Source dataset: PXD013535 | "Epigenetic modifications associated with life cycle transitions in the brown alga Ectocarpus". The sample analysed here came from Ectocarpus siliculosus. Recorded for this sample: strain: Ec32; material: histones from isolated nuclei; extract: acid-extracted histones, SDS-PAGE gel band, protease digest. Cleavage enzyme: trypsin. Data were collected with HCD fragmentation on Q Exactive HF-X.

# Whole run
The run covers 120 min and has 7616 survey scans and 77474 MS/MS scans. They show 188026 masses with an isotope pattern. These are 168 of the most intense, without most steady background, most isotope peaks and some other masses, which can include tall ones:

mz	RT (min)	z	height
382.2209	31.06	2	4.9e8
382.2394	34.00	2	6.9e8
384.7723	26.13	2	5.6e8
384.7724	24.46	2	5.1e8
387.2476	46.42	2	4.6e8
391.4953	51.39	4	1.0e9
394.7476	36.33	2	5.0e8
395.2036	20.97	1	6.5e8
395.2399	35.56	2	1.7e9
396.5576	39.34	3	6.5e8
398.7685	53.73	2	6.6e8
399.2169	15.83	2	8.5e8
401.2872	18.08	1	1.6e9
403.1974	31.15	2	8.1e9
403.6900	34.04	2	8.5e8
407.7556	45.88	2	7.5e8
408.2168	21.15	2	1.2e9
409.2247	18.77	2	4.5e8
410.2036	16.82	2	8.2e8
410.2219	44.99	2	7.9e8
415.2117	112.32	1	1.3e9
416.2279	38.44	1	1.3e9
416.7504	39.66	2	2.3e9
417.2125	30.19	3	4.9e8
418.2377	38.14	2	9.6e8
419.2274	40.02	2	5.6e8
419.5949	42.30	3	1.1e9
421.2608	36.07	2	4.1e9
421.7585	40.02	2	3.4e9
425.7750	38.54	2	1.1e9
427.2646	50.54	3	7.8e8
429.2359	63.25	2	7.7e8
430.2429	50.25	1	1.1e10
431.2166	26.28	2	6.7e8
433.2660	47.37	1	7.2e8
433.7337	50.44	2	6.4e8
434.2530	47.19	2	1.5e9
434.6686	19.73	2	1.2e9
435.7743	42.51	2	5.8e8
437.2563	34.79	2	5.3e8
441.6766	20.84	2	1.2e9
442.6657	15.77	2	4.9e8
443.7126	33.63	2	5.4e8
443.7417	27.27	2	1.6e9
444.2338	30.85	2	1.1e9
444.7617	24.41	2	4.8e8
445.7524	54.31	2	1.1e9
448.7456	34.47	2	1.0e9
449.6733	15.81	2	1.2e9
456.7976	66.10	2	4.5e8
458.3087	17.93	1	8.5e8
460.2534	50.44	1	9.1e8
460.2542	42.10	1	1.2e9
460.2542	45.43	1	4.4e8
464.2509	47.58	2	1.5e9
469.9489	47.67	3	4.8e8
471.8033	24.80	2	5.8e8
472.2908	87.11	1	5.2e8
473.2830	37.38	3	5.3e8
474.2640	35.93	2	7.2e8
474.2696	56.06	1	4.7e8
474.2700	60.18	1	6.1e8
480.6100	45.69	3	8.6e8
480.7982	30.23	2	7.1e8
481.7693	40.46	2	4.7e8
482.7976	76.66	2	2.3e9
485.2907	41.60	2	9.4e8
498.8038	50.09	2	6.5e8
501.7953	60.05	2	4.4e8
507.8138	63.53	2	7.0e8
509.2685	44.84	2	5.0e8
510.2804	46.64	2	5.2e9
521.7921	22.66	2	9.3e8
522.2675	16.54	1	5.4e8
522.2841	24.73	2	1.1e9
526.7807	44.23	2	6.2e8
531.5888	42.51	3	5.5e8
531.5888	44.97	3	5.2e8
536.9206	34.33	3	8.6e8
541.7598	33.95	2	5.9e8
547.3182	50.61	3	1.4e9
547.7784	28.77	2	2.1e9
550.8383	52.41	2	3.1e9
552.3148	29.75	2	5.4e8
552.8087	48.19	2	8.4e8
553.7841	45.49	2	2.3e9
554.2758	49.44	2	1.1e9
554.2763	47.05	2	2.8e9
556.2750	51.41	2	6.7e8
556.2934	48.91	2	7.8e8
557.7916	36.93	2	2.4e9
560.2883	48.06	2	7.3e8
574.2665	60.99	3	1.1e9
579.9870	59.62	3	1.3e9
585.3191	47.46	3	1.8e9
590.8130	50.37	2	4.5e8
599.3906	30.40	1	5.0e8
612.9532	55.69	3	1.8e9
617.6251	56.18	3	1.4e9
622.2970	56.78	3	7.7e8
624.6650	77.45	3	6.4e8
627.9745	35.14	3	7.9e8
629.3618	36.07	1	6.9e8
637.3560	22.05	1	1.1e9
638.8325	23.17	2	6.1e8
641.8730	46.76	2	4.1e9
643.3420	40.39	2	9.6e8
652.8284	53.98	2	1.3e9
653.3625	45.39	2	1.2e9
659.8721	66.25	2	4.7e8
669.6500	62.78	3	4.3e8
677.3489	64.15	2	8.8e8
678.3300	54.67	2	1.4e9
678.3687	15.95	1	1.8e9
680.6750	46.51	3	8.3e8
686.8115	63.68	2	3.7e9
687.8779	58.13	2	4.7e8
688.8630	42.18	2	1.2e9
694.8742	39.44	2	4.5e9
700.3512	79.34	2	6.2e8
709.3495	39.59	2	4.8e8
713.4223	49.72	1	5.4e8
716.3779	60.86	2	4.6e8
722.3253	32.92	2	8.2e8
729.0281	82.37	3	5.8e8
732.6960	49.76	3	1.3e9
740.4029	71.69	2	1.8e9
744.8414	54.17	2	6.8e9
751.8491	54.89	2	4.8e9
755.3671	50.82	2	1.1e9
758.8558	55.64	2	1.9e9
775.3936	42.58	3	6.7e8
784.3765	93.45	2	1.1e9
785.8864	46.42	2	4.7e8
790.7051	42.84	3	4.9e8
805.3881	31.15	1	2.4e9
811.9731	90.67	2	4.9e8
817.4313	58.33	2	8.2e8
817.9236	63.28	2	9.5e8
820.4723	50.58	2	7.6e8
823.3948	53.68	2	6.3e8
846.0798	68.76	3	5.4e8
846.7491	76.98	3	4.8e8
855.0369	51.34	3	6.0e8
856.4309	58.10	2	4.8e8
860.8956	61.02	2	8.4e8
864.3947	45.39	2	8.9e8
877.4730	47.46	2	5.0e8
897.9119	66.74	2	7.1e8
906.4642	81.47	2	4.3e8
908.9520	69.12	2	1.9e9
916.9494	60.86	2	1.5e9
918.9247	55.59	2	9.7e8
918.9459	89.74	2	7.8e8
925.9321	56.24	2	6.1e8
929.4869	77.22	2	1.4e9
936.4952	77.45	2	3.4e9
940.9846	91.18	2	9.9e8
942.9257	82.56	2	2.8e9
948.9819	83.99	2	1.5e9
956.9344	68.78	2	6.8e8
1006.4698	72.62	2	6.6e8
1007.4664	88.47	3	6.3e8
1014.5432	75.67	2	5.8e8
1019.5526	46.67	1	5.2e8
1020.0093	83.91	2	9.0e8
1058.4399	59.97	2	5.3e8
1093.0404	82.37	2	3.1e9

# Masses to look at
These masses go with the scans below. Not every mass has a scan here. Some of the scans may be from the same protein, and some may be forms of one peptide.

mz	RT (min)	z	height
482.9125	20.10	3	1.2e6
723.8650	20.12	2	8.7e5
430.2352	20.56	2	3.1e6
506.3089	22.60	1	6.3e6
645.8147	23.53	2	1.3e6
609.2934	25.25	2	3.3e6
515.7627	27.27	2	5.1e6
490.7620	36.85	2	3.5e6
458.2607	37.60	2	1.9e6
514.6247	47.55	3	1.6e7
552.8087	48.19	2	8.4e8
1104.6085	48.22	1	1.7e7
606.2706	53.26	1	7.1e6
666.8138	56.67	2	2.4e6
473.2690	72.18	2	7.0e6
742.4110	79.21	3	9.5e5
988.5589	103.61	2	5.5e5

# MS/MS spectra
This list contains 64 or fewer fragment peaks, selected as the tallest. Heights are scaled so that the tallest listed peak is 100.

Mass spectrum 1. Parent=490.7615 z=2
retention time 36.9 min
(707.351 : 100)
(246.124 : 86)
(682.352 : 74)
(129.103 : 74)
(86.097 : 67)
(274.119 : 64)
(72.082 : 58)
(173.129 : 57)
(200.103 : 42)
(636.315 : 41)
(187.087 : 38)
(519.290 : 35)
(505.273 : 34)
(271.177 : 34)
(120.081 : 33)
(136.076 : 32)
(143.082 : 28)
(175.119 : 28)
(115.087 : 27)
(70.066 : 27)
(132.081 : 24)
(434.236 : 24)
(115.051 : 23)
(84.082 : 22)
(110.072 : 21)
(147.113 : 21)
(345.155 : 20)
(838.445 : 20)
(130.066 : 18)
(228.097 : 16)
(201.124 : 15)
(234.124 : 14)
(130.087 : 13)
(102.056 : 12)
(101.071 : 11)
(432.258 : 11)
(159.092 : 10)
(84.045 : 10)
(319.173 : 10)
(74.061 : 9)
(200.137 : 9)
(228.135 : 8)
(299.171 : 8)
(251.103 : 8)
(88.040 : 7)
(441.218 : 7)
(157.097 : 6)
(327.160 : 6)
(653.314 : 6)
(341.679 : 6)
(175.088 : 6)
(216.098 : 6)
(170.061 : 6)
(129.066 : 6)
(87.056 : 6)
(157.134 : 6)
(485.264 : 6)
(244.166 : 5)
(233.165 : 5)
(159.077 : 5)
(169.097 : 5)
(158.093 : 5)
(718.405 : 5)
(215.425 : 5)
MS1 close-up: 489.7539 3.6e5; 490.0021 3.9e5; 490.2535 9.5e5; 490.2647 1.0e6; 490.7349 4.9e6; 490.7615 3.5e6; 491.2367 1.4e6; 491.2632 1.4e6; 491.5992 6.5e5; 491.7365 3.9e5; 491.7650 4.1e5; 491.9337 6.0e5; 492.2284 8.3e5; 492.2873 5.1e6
Best hit: AAGVYSLSGR (99%)
Protein: Probable bifunctional purine synthesis protein (Esi_0031_0020, D8LKS8)
Assignments: Imm-V at 72.08, Imm-L/I at 86.10, a2 at 115.09, Imm-Y at 136.08, b2 at 143.08, y1-NH3 at 158.09, y1 at 175.12, b3 at 200.10, internal-AGV at 228.14, a4 at 271.18, b4 at 299.17, y3 at 319.17, y6^2+ at 341.68, y4 at 432.26, y5 at 519.29, y6 at 682.35, y8 at 838.45

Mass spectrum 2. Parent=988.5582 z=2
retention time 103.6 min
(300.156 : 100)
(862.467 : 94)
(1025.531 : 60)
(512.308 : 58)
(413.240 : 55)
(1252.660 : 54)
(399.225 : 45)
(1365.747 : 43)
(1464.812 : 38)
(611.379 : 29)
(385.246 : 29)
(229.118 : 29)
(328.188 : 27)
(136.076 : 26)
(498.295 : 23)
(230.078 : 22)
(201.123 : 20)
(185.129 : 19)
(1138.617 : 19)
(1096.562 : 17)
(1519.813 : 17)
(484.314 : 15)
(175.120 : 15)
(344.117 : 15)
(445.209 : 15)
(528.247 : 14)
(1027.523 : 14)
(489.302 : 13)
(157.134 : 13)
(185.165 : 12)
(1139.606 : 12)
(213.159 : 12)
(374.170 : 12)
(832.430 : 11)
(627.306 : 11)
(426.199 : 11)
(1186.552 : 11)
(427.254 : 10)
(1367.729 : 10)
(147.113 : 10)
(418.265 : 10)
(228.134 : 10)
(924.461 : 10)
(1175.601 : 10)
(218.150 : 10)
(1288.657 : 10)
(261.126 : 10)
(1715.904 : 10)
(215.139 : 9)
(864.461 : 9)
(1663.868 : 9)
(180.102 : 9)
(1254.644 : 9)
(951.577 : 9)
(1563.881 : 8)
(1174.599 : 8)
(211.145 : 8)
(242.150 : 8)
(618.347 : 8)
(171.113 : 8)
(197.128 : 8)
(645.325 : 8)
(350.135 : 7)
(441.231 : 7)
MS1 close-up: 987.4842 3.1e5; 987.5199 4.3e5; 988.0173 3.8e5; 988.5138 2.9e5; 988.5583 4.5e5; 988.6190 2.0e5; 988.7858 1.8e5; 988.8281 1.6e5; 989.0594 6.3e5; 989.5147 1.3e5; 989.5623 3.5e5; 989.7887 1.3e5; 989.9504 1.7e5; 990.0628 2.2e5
Best hit: AIDLVVLNLYPFEATVAK (99%)
Protein: Probable bifunctional purine synthesis protein (Esi_0031_0020, D8LKS8)
Assignments: Imm-Y at 136.08, y1 at 147.11, a2 at 157.13, internal-VA at 171.11, b2 at 185.13, internal-LV-CO at 185.17, y2-NH3 at 201.12, internal-LV at 213.16, y2 at 218.15, internal-LN at 228.13, internal-ID at 229.12, internal-YP at 261.13, b3 at 300.16, internal-DLV at 328.19, internal-PFE at 374.17, a4 at 385.25, b4 at 413.24, y4 at 418.27, internal-DLVV at 427.25, internal-PFEA at 445.21, a5 at 484.31, y5 at 489.30, b5 at 512.31, b6 at 611.38, y6 at 618.35, internal-PFEATV at 645.33, y8 at 862.47, y9 at 1025.53, y10 at 1138.62, y11 at 1252.66, y12 at 1365.75, y13 at 1464.81, y14 at 1563.88

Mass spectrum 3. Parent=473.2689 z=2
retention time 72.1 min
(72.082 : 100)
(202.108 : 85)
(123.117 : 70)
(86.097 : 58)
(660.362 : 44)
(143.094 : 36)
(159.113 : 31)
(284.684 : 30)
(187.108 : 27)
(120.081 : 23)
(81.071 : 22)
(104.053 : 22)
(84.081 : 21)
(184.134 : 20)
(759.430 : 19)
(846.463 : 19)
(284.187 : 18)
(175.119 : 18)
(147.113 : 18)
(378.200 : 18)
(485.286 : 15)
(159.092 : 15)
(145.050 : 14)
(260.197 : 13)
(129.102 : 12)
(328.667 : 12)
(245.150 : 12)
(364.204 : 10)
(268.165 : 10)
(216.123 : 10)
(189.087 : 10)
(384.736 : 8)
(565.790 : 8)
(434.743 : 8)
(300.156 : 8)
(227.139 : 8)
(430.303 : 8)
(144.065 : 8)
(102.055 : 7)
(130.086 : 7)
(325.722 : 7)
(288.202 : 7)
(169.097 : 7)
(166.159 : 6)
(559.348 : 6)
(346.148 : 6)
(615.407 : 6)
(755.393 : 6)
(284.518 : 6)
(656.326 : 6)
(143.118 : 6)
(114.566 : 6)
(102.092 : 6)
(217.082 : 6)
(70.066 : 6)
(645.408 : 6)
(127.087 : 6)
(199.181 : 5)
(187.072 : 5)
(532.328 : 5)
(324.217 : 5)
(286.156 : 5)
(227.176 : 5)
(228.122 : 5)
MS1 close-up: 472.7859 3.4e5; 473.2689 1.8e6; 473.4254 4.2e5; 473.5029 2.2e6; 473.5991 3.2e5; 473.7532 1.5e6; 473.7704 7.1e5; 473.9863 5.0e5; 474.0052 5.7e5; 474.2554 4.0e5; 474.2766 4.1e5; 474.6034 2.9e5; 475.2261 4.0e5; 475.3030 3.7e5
Best hit: VSVWWLR (95%)
Protein: Probable bifunctional purine synthesis protein (Esi_0031_0020, D8LKS8)
Assignments: Imm-V at 72.08, Imm-L/I at 86.10, Imm-W at 159.09, a2 at 159.11, b2-H2O at 169.10, y1 at 175.12, b2 at 187.11, b3-H2O at 268.17, y2 at 288.20, y4 at 660.36, y5 at 759.43, y6 at 846.46
Likely co-fragmented peptide: GGPHVHAVIFDMAEGLIK [z=4] - y1 at 147.11, y2 at 260.20, y4 at 430.30, y5 at 559.35, b7 at 656.33, b8 at 755.39

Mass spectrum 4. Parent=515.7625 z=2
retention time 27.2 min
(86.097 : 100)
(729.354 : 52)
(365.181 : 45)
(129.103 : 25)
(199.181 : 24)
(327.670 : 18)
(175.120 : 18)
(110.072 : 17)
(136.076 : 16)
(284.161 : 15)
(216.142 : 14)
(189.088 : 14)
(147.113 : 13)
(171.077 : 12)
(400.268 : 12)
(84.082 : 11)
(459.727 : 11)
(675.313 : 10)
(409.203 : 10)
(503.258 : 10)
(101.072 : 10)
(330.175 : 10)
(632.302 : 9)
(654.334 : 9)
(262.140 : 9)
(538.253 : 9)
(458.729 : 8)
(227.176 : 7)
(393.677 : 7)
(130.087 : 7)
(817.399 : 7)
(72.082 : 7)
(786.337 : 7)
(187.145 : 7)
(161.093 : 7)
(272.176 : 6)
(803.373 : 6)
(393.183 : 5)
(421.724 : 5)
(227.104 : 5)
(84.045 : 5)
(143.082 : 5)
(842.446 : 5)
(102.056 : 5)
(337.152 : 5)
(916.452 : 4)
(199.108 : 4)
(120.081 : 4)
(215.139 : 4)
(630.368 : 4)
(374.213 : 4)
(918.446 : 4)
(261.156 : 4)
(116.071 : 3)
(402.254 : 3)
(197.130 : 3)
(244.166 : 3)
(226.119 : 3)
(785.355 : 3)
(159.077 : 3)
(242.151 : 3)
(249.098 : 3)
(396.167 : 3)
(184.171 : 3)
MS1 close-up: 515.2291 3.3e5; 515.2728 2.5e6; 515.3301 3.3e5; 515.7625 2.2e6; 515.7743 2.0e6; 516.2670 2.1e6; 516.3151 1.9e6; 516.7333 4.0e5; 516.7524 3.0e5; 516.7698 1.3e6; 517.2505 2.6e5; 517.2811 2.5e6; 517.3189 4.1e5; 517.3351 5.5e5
Best hit: STLPEEAQR (99%)
Protein: Probable bifunctional purine synthesis protein (Esi_0031_0020, D8LKS8)
Assignments: Imm-E-H2O at 84.05, Imm-L/I at 86.10, Imm-Q at 101.07, Imm-E at 102.06, a2 at 161.09, b2-H2O at 171.08, y1 at 175.12, internal-TL-CO at 187.15, b2 at 189.09, internal-TL-H2O at 197.13, internal-PE-CO at 199.11, internal-TL at 215.14, internal-PE at 227.10, b3-H2O at 284.16, y6^2+ at 365.18, y3 at 374.21, y7^2+ at 421.72, y4 at 503.26, y5 at 632.30, y6 at 729.35, y7 at 842.45
Likely co-fragmented peptide: ILQHFEDK [z=2] - y1 at 147.11, b2 at 227.18, y2 at 262.14, y4 at 538.25, y5 at 675.31, y6 at 803.37, y7 at 916.45

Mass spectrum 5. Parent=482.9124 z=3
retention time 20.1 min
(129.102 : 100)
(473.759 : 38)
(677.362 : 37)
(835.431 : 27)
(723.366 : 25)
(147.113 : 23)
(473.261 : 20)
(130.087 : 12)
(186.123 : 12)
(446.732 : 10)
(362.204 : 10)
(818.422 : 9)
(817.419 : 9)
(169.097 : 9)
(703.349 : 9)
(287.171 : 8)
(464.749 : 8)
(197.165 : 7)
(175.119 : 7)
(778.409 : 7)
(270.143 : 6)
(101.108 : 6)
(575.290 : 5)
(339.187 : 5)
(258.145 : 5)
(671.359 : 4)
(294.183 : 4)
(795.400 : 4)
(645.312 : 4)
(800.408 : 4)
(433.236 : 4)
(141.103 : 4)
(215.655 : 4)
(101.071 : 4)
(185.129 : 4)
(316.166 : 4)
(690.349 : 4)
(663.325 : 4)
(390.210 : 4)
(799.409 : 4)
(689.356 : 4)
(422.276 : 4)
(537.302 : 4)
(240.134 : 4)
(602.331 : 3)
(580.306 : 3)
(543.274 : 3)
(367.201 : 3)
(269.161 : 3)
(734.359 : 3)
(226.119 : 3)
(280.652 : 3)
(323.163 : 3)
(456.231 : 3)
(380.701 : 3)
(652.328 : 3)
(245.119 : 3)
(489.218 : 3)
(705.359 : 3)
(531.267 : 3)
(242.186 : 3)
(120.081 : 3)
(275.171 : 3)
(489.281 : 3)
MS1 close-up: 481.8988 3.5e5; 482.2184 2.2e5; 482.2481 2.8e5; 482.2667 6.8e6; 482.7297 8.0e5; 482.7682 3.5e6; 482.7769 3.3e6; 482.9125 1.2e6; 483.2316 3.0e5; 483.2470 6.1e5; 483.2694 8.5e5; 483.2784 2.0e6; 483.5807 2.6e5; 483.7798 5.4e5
Best hit: RGQM[+15.9949]VGVGAGQQSR (90%)
Protein: Probable bifunctional purine synthesis protein (Esi_0031_0020, D8LKS8)
Assignments: Imm-Q at 101.07, y1 at 175.12, b4^2+ at 245.12, b6^2+ at 323.16, y3 at 390.21, b10-H2O^2+ at 456.23, b4 at 489.22, y5 at 575.29, b6 at 645.31, y7 at 703.35
Likely co-fragmented peptide: KGTPFASQK [z=2] - y1 at 147.11, b2 at 186.12, y2 at 275.17, b3 at 287.17, y3 at 362.20, y5 at 580.31, b6 at 602.33, y6 at 677.36, y7 at 778.41, b8 at 817.42, y8 at 835.43

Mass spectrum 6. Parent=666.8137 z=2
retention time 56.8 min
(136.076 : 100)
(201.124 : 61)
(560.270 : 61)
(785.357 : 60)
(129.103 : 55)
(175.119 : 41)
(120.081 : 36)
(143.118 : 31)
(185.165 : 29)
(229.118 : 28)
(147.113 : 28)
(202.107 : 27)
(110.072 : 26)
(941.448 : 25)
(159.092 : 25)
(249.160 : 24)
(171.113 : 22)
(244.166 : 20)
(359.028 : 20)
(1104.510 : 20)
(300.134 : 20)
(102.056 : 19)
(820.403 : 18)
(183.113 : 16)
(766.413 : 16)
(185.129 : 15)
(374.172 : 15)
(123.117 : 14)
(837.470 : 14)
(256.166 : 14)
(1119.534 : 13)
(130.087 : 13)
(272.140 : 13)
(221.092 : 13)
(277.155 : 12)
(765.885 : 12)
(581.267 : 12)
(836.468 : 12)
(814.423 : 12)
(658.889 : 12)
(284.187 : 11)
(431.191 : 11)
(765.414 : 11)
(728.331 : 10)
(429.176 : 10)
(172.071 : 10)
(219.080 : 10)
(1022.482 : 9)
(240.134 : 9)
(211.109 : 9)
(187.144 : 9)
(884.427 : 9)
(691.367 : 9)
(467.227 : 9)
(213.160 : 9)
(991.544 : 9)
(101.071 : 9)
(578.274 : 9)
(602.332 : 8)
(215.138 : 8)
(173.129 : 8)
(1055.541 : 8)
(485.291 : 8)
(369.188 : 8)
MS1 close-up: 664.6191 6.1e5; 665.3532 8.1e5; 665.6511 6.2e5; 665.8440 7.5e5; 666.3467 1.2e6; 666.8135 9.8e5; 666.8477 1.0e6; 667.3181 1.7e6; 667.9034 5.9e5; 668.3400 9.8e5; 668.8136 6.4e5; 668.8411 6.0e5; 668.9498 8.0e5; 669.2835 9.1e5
Best hit: EVYGVGFYQDR (99%)
Protein: Probable bifunctional purine synthesis protein (Esi_0031_0020, D8LKS8)
Assignments: Imm-Q at 101.07, a1 at 102.06, Imm-F at 120.08, Imm-Y at 136.08, y1 at 175.12, a2 at 201.12, b2-H2O at 211.11, b2 at 229.12, b3-H2O at 374.17, b4-H2O at 431.19, internal-VGFY at 467.23, y4 at 581.27, y5 at 728.33, y6 at 785.36, y7 at 884.43, y8 at 941.45, y9 at 1104.51

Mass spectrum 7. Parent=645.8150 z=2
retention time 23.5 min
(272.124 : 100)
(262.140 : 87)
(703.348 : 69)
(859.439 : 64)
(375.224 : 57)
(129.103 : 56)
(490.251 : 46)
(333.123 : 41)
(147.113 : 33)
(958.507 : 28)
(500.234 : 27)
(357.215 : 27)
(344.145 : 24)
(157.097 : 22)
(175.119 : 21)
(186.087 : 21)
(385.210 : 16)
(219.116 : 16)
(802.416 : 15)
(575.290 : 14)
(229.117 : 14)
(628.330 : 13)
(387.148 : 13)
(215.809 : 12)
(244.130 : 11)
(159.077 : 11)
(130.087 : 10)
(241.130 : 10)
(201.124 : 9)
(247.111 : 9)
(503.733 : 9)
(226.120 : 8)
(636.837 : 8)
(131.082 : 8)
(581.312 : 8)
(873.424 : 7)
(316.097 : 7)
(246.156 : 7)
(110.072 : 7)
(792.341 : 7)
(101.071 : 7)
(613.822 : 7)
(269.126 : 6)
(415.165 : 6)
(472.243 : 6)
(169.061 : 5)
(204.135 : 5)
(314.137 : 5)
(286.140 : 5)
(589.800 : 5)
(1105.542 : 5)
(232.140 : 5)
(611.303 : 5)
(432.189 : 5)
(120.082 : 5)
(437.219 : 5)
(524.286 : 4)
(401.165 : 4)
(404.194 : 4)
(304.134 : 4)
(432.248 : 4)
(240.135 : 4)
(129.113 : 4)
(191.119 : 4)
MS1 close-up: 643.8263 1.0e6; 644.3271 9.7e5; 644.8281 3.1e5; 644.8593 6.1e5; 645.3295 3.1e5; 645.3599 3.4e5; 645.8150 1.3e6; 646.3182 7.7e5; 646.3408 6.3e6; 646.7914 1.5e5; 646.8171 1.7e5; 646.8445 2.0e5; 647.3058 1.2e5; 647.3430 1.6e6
Against scan 5, the neutral mass is about 156.10 Da lighter. Recurring here: scan 5's y1, y5 and y7. Shifted by that mass: that scan's b4 to 333.12 (b3 here).
Best hit: GQM[+15.9949]VGVGAGQQSR (99%)
Protein: Probable bifunctional purine synthesis protein (Esi_0031_0020, D8LKS8)
Assignments: Imm-Q at 101.07, Imm-R at 129.11, b2-NH3 at 169.06, y1 at 175.12, b2 at 186.09, b3-CH4SO at 269.13, internal-M[+15.9949]VG at 304.13, b3-NH3 at 316.10, b3 at 333.12, a4 at 404.19, b4-NH3 at 415.17, b4 at 432.19, b6-CH4SO at 524.29, y5 at 575.29, y7 at 703.35, y8 at 802.42, y9 at 859.44, y10 at 958.51, y11 at 1105.54

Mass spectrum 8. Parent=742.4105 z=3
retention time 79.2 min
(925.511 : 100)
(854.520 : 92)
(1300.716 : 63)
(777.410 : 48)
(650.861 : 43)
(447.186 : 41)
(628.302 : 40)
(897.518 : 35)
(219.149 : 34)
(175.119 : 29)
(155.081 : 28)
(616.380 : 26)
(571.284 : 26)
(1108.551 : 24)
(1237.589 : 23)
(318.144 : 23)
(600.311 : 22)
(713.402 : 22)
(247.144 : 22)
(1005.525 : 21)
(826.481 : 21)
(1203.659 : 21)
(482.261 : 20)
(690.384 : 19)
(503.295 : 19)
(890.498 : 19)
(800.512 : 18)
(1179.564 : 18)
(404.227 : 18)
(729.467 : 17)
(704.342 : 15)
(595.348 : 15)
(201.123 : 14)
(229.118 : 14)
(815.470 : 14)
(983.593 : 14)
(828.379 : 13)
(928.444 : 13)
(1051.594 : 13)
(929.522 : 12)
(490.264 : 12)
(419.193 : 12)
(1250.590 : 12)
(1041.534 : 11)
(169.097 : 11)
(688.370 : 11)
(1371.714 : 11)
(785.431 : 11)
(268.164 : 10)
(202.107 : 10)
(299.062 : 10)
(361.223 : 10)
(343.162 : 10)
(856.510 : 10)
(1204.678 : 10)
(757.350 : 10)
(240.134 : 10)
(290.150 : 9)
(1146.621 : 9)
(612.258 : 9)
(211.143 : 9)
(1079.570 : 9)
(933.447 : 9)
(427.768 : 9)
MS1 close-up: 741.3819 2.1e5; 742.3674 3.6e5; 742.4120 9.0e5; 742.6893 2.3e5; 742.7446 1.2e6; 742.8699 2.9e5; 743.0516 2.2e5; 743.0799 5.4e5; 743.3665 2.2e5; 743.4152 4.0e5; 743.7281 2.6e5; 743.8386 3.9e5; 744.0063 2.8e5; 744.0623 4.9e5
Best hit: REVADGIIAPGYEPAALEILK (90%)
Protein: Probable bifunctional purine synthesis protein (Esi_0031_0020, D8LKS8)
Assignments: internal-PAA at 240.13, internal-PGY at 318.14, internal-VADG at 343.16, y8^2+ at 427.77, internal-PGYE at 447.19, internal-PAALE at 482.26, b5 at 571.28, internal-PAALEI at 595.35, a6 at 600.31, b6 at 628.30, y12^2+ at 650.86, y8 at 854.52, a9 at 897.52, b9 at 925.51, y9 at 983.59, b10-NH3 at 1005.53, a11 at 1051.59, b11 at 1079.57, y10 at 1146.62, y11 at 1203.66, y12 at 1300.72, b13 at 1371.71

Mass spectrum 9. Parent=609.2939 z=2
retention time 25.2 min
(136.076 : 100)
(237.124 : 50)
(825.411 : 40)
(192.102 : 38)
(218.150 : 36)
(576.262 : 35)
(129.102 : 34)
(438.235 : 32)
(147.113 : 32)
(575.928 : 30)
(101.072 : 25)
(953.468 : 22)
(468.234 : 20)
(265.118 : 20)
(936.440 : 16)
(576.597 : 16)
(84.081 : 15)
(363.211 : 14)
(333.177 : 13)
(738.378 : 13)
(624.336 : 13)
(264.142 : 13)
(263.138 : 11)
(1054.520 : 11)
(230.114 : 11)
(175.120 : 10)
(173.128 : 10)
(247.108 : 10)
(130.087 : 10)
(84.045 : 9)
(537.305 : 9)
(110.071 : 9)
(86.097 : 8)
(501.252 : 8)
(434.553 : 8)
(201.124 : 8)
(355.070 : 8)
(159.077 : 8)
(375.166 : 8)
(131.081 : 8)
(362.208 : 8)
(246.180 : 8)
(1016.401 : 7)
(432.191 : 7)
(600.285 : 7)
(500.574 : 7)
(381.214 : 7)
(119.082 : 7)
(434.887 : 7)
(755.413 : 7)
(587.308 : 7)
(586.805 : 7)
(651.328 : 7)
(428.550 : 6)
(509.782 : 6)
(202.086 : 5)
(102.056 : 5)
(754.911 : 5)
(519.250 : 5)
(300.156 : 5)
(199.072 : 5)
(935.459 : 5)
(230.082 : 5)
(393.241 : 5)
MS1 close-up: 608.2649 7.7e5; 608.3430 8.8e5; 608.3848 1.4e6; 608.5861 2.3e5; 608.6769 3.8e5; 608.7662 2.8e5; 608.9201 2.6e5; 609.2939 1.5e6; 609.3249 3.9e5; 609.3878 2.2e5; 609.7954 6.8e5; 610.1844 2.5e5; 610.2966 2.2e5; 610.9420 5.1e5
Best hit: YTQSNSVGYAK (99%)
Protein: Probable bifunctional purine synthesis protein (Esi_0031_0020, D8LKS8)
Assignments: Imm-Q-NH3 at 84.05, Imm-K-NH3 at 84.08, Imm-Q at 101.07, y1-H2O at 129.10, y1-NH3 at 130.09, Imm-Y at 136.08, y1 at 147.11, y2-NH3 at 201.12, y2 at 218.15, internal-TQ at 230.11, a2 at 237.12, b2-H2O at 247.11, b2 at 265.12, b3-H2O at 375.17, y3 at 381.21, y4 at 438.24, y9-H2O^2+ at 468.23, y10-NH3^2+ at 519.25, y5 at 537.31, parent-H2O^2+ at 600.29, y6 at 624.34, y7 at 738.38, y8 at 825.41, y9-H2O at 935.46, y9-NH3 at 936.44, y9 at 953.47, y10 at 1054.52

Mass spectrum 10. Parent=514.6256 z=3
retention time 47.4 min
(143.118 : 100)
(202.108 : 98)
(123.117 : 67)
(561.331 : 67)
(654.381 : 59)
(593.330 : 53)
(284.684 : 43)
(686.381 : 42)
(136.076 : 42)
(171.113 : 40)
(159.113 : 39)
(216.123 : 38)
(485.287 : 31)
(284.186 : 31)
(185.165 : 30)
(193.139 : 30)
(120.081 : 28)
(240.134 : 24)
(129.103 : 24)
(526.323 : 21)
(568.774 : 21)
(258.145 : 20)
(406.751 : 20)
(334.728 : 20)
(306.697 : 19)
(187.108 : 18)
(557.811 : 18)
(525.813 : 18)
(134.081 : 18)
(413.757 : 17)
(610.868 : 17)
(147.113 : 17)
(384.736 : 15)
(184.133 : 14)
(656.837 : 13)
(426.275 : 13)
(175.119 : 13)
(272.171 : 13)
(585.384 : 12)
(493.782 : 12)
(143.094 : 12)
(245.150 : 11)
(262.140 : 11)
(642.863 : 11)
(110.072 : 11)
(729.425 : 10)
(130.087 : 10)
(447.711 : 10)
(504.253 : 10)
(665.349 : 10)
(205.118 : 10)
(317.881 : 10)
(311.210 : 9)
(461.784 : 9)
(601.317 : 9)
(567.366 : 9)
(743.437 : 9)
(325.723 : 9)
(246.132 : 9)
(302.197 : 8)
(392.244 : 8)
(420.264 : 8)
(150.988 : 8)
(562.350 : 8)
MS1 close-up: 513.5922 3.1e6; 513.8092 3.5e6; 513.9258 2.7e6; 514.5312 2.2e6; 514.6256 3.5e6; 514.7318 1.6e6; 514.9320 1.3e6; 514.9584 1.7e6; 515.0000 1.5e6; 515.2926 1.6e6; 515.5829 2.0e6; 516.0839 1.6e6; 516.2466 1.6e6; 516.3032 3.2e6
Best hit: no reliable match

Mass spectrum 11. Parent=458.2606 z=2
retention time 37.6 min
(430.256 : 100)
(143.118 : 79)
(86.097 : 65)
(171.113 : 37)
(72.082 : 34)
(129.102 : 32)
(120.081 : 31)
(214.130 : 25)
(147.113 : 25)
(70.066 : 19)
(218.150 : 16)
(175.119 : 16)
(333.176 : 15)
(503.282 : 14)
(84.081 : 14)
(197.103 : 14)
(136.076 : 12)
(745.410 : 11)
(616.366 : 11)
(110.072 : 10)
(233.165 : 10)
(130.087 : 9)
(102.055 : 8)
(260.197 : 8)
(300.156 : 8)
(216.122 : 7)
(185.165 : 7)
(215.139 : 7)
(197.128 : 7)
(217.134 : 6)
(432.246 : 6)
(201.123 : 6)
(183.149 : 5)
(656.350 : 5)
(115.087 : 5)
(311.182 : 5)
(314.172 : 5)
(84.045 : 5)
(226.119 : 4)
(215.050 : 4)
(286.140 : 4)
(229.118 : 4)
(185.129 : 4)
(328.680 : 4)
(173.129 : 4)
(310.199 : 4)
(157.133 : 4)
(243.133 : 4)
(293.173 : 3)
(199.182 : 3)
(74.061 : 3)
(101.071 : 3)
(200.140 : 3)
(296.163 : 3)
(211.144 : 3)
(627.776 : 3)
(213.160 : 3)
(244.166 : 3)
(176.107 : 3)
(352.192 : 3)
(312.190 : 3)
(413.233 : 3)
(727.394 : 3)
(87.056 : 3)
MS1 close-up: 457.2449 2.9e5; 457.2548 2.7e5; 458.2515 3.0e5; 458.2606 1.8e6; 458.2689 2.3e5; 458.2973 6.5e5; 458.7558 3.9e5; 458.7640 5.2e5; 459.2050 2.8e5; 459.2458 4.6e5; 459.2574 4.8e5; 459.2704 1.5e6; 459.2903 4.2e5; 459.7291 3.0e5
Best hit: VAIEALDGK (45%) or VAEIALDGK (10%)
Protein: Uncharacterized protein (Esi_0062_0112, D8LR69), if the peptide is right
Assignments (best match): Imm-V at 72.08, Imm-E-H2O at 84.05, Imm-K-NH3 at 84.08, Imm-L/I at 86.10, Imm-E at 102.06, y1-H2O at 129.10, y1-NH3 at 130.09, a2 at 143.12, y1 at 147.11, b2 at 171.11, internal-LDG at 286.14, internal-AIE-H2O at 296.16, internal-ALD at 300.16, internal-AIE at 314.17, y4 at 432.25, y5 at 503.28, y7-H2O at 727.39, y7 at 745.41

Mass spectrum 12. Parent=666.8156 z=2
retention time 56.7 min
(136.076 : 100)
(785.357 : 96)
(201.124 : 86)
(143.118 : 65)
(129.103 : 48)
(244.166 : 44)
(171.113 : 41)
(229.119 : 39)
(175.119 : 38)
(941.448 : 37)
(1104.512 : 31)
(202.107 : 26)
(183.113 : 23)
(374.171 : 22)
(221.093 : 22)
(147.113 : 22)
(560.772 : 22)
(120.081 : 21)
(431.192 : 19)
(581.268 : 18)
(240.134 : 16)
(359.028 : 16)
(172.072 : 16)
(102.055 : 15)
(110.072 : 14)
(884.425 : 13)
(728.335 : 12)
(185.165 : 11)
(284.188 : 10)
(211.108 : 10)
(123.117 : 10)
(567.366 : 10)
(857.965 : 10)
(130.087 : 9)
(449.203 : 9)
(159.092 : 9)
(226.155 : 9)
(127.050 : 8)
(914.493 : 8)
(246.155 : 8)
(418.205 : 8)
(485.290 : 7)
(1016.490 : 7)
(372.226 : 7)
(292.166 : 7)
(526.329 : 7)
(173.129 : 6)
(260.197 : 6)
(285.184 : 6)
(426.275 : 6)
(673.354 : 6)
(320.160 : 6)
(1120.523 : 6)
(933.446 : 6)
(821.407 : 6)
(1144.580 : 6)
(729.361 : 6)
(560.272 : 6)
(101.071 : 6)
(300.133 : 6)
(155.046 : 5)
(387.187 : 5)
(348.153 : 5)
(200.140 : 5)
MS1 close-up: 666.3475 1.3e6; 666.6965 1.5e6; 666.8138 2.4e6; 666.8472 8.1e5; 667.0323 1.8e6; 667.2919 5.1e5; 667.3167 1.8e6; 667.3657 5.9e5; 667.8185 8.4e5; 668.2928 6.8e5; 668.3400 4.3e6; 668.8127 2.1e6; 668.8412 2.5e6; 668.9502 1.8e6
Same precursor as scan 6 and at about the same time. Shared peaks include that scan's b2, y1, y4, y5, y6, y7, y8 and y9.
Best hit: EVYGVGFYQDR (99%)
Protein: Probable bifunctional purine synthesis protein (Esi_0031_0020, D8LKS8)
Assignments: Imm-Q at 101.07, a1 at 102.06, Imm-F at 120.08, Imm-Y at 136.08, y1 at 175.12, a2 at 201.12, b2-H2O at 211.11, internal-YG at 221.09, b2 at 229.12, internal-VYG at 320.16, b3-H2O at 374.17, y3 at 418.21, b4-H2O at 431.19, b4 at 449.20, y4 at 581.27, y5 at 728.34, y6 at 785.36, y7 at 884.43, y8 at 941.45, y9 at 1104.51

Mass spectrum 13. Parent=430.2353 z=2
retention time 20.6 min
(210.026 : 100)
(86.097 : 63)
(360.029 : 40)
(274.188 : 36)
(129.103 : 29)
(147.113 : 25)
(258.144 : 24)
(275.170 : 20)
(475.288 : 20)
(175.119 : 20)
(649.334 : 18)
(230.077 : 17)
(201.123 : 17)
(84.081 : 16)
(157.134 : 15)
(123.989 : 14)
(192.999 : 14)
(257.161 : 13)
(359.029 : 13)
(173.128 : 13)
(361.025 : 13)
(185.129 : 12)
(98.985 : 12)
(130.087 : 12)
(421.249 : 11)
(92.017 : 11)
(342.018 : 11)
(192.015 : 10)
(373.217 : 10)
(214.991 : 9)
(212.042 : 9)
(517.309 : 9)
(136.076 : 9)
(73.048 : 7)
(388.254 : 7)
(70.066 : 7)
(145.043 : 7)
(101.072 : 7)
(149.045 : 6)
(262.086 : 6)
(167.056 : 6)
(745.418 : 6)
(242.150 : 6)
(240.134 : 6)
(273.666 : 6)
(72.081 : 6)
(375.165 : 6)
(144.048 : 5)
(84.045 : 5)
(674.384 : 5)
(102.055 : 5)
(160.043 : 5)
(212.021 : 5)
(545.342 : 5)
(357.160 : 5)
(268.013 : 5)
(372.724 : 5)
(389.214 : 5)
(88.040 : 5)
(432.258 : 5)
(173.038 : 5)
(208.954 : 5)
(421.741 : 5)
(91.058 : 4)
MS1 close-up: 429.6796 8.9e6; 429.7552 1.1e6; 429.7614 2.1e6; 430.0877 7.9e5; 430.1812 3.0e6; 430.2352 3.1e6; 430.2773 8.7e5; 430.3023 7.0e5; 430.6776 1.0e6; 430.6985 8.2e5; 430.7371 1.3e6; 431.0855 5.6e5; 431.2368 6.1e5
Best hit: DNLKDVR (90%)
Protein: Probable bifunctional purine synthesis protein (Esi_0031_0020, D8LKS8)
Assignments: Imm-V at 72.08, Imm-K-NH3 at 84.08, Imm-L/I at 86.10, a1 at 88.04, y1 at 175.12, b2 at 230.08, y2-NH3 at 257.16, y2 at 274.19, y6^2+ at 372.72, y3 at 389.21, y4 at 517.31

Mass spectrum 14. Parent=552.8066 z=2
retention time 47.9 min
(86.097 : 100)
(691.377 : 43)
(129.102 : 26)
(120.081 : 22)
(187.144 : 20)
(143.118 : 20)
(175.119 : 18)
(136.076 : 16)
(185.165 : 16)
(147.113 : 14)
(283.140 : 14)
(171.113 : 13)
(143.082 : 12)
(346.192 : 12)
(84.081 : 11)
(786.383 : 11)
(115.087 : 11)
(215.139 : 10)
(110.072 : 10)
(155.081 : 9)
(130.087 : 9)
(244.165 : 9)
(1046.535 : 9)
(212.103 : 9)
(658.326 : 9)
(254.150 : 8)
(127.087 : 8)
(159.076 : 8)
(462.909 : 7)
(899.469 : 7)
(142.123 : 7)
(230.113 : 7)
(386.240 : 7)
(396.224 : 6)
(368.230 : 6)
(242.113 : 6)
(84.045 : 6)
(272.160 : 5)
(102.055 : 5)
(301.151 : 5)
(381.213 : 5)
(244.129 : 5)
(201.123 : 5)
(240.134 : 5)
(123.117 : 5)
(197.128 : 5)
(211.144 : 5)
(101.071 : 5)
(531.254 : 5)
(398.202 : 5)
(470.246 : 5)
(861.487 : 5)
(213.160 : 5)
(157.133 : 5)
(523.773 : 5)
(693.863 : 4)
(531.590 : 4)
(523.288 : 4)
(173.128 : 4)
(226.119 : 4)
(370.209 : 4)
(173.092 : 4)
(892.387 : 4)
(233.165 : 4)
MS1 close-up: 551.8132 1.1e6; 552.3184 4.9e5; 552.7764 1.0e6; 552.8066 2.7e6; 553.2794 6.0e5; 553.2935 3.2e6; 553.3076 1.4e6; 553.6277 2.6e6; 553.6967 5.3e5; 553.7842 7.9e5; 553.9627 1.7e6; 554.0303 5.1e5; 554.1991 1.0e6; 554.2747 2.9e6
Best hit: AATGLPAAASFK (99%)
Protein: Probable bifunctional purine synthesis protein (Esi_0031_0020, D8LKS8)
Assignments: Imm-K-NH3 at 84.08, Imm-L/I at 86.10, a2 at 115.09, Imm-F at 120.08, y1-H2O at 129.10, y1-NH3 at 130.09, b2 at 143.08, internal-GL-CO at 143.12, y1 at 147.11, internal-AT-H2O at 155.08, internal-TG at 159.08, internal-GL at 171.11, internal-AT at 173.09, internal-LP at 211.14, internal-ATG-H2O at 212.10, b3-H2O at 226.12, internal-ATG at 230.11, internal-PAA at 240.13, b3 at 244.13, b4-H2O at 283.14, b4 at 301.15, y7^2+ at 346.19, y3 at 381.21, b5-H2O at 396.22, internal-PAAAS at 398.20, y5 at 523.29, y7 at 691.38, y9 at 861.49
Likely co-fragmented peptide: ITGPGSVFIQSTHTGR [z=3] - y1 at 175.12, b2 at 215.14, b3 at 272.16, y4 at 470.25, y6 at 658.33, y7 at 786.38, y8 at 899.47, y9 at 1046.54

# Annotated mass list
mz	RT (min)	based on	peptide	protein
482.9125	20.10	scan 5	RGQM[+15.9949]VGVGAGQQSR	Probable bifunctional purine synthesis protein (D8LKS8)
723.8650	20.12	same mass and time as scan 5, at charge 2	RGQM[+15.9949]VGVGAGQQSR	Probable bifunctional purine synthesis protein (D8LKS8)
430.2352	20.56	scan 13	DNLKDVR	Probable bifunctional purine synthesis protein (D8LKS8)
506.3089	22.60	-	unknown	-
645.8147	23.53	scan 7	GQM[+15.9949]VGVGAGQQSR	Probable bifunctional purine synthesis protein (D8LKS8)
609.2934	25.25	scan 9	YTQSNSVGYAK	Probable bifunctional purine synthesis protein (D8LKS8)
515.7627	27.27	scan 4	STLPEEAQR	Probable bifunctional purine synthesis protein (D8LKS8)
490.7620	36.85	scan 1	AAGVYSLSGR	Probable bifunctional purine synthesis protein (D8LKS8)
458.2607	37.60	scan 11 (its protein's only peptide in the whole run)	VAIEALDGK (only a guess)	Uncharacterized protein (D8LR69), if the peptide is right (rests on one peptide)
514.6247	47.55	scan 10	unknown	-
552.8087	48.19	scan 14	AATGLPAAASFK	Probable bifunctional purine synthesis protein (D8LKS8)
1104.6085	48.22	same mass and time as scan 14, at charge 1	AATGLPAAASFK	Probable bifunctional purine synthesis protein (D8LKS8)
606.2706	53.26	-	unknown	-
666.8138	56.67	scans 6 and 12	EVYGVGFYQDR	Probable bifunctional purine synthesis protein (D8LKS8)
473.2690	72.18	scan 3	VSVWWLR	Probable bifunctional purine synthesis protein (D8LKS8)
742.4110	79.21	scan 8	REVADGIIAPGYEPAALEILK	Probable bifunctional purine synthesis protein (D8LKS8)
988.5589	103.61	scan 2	AIDLVVLNLYPFEATVAK	Probable bifunctional purine synthesis protein (D8LKS8)

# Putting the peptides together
- Scans 1, 2, 3, 4, 5, 6, 7, 8, 9, 12, 13 and 14: 11 peptides of Probable bifunctional purine synthesis protein (Esi_0031_0020, D8LKS8). These scans cover residues 110-127, 237-246, 277-288, 355-375, 400-410, 418-424, 427-435, 446-470 and 481-487 of its 610 residues.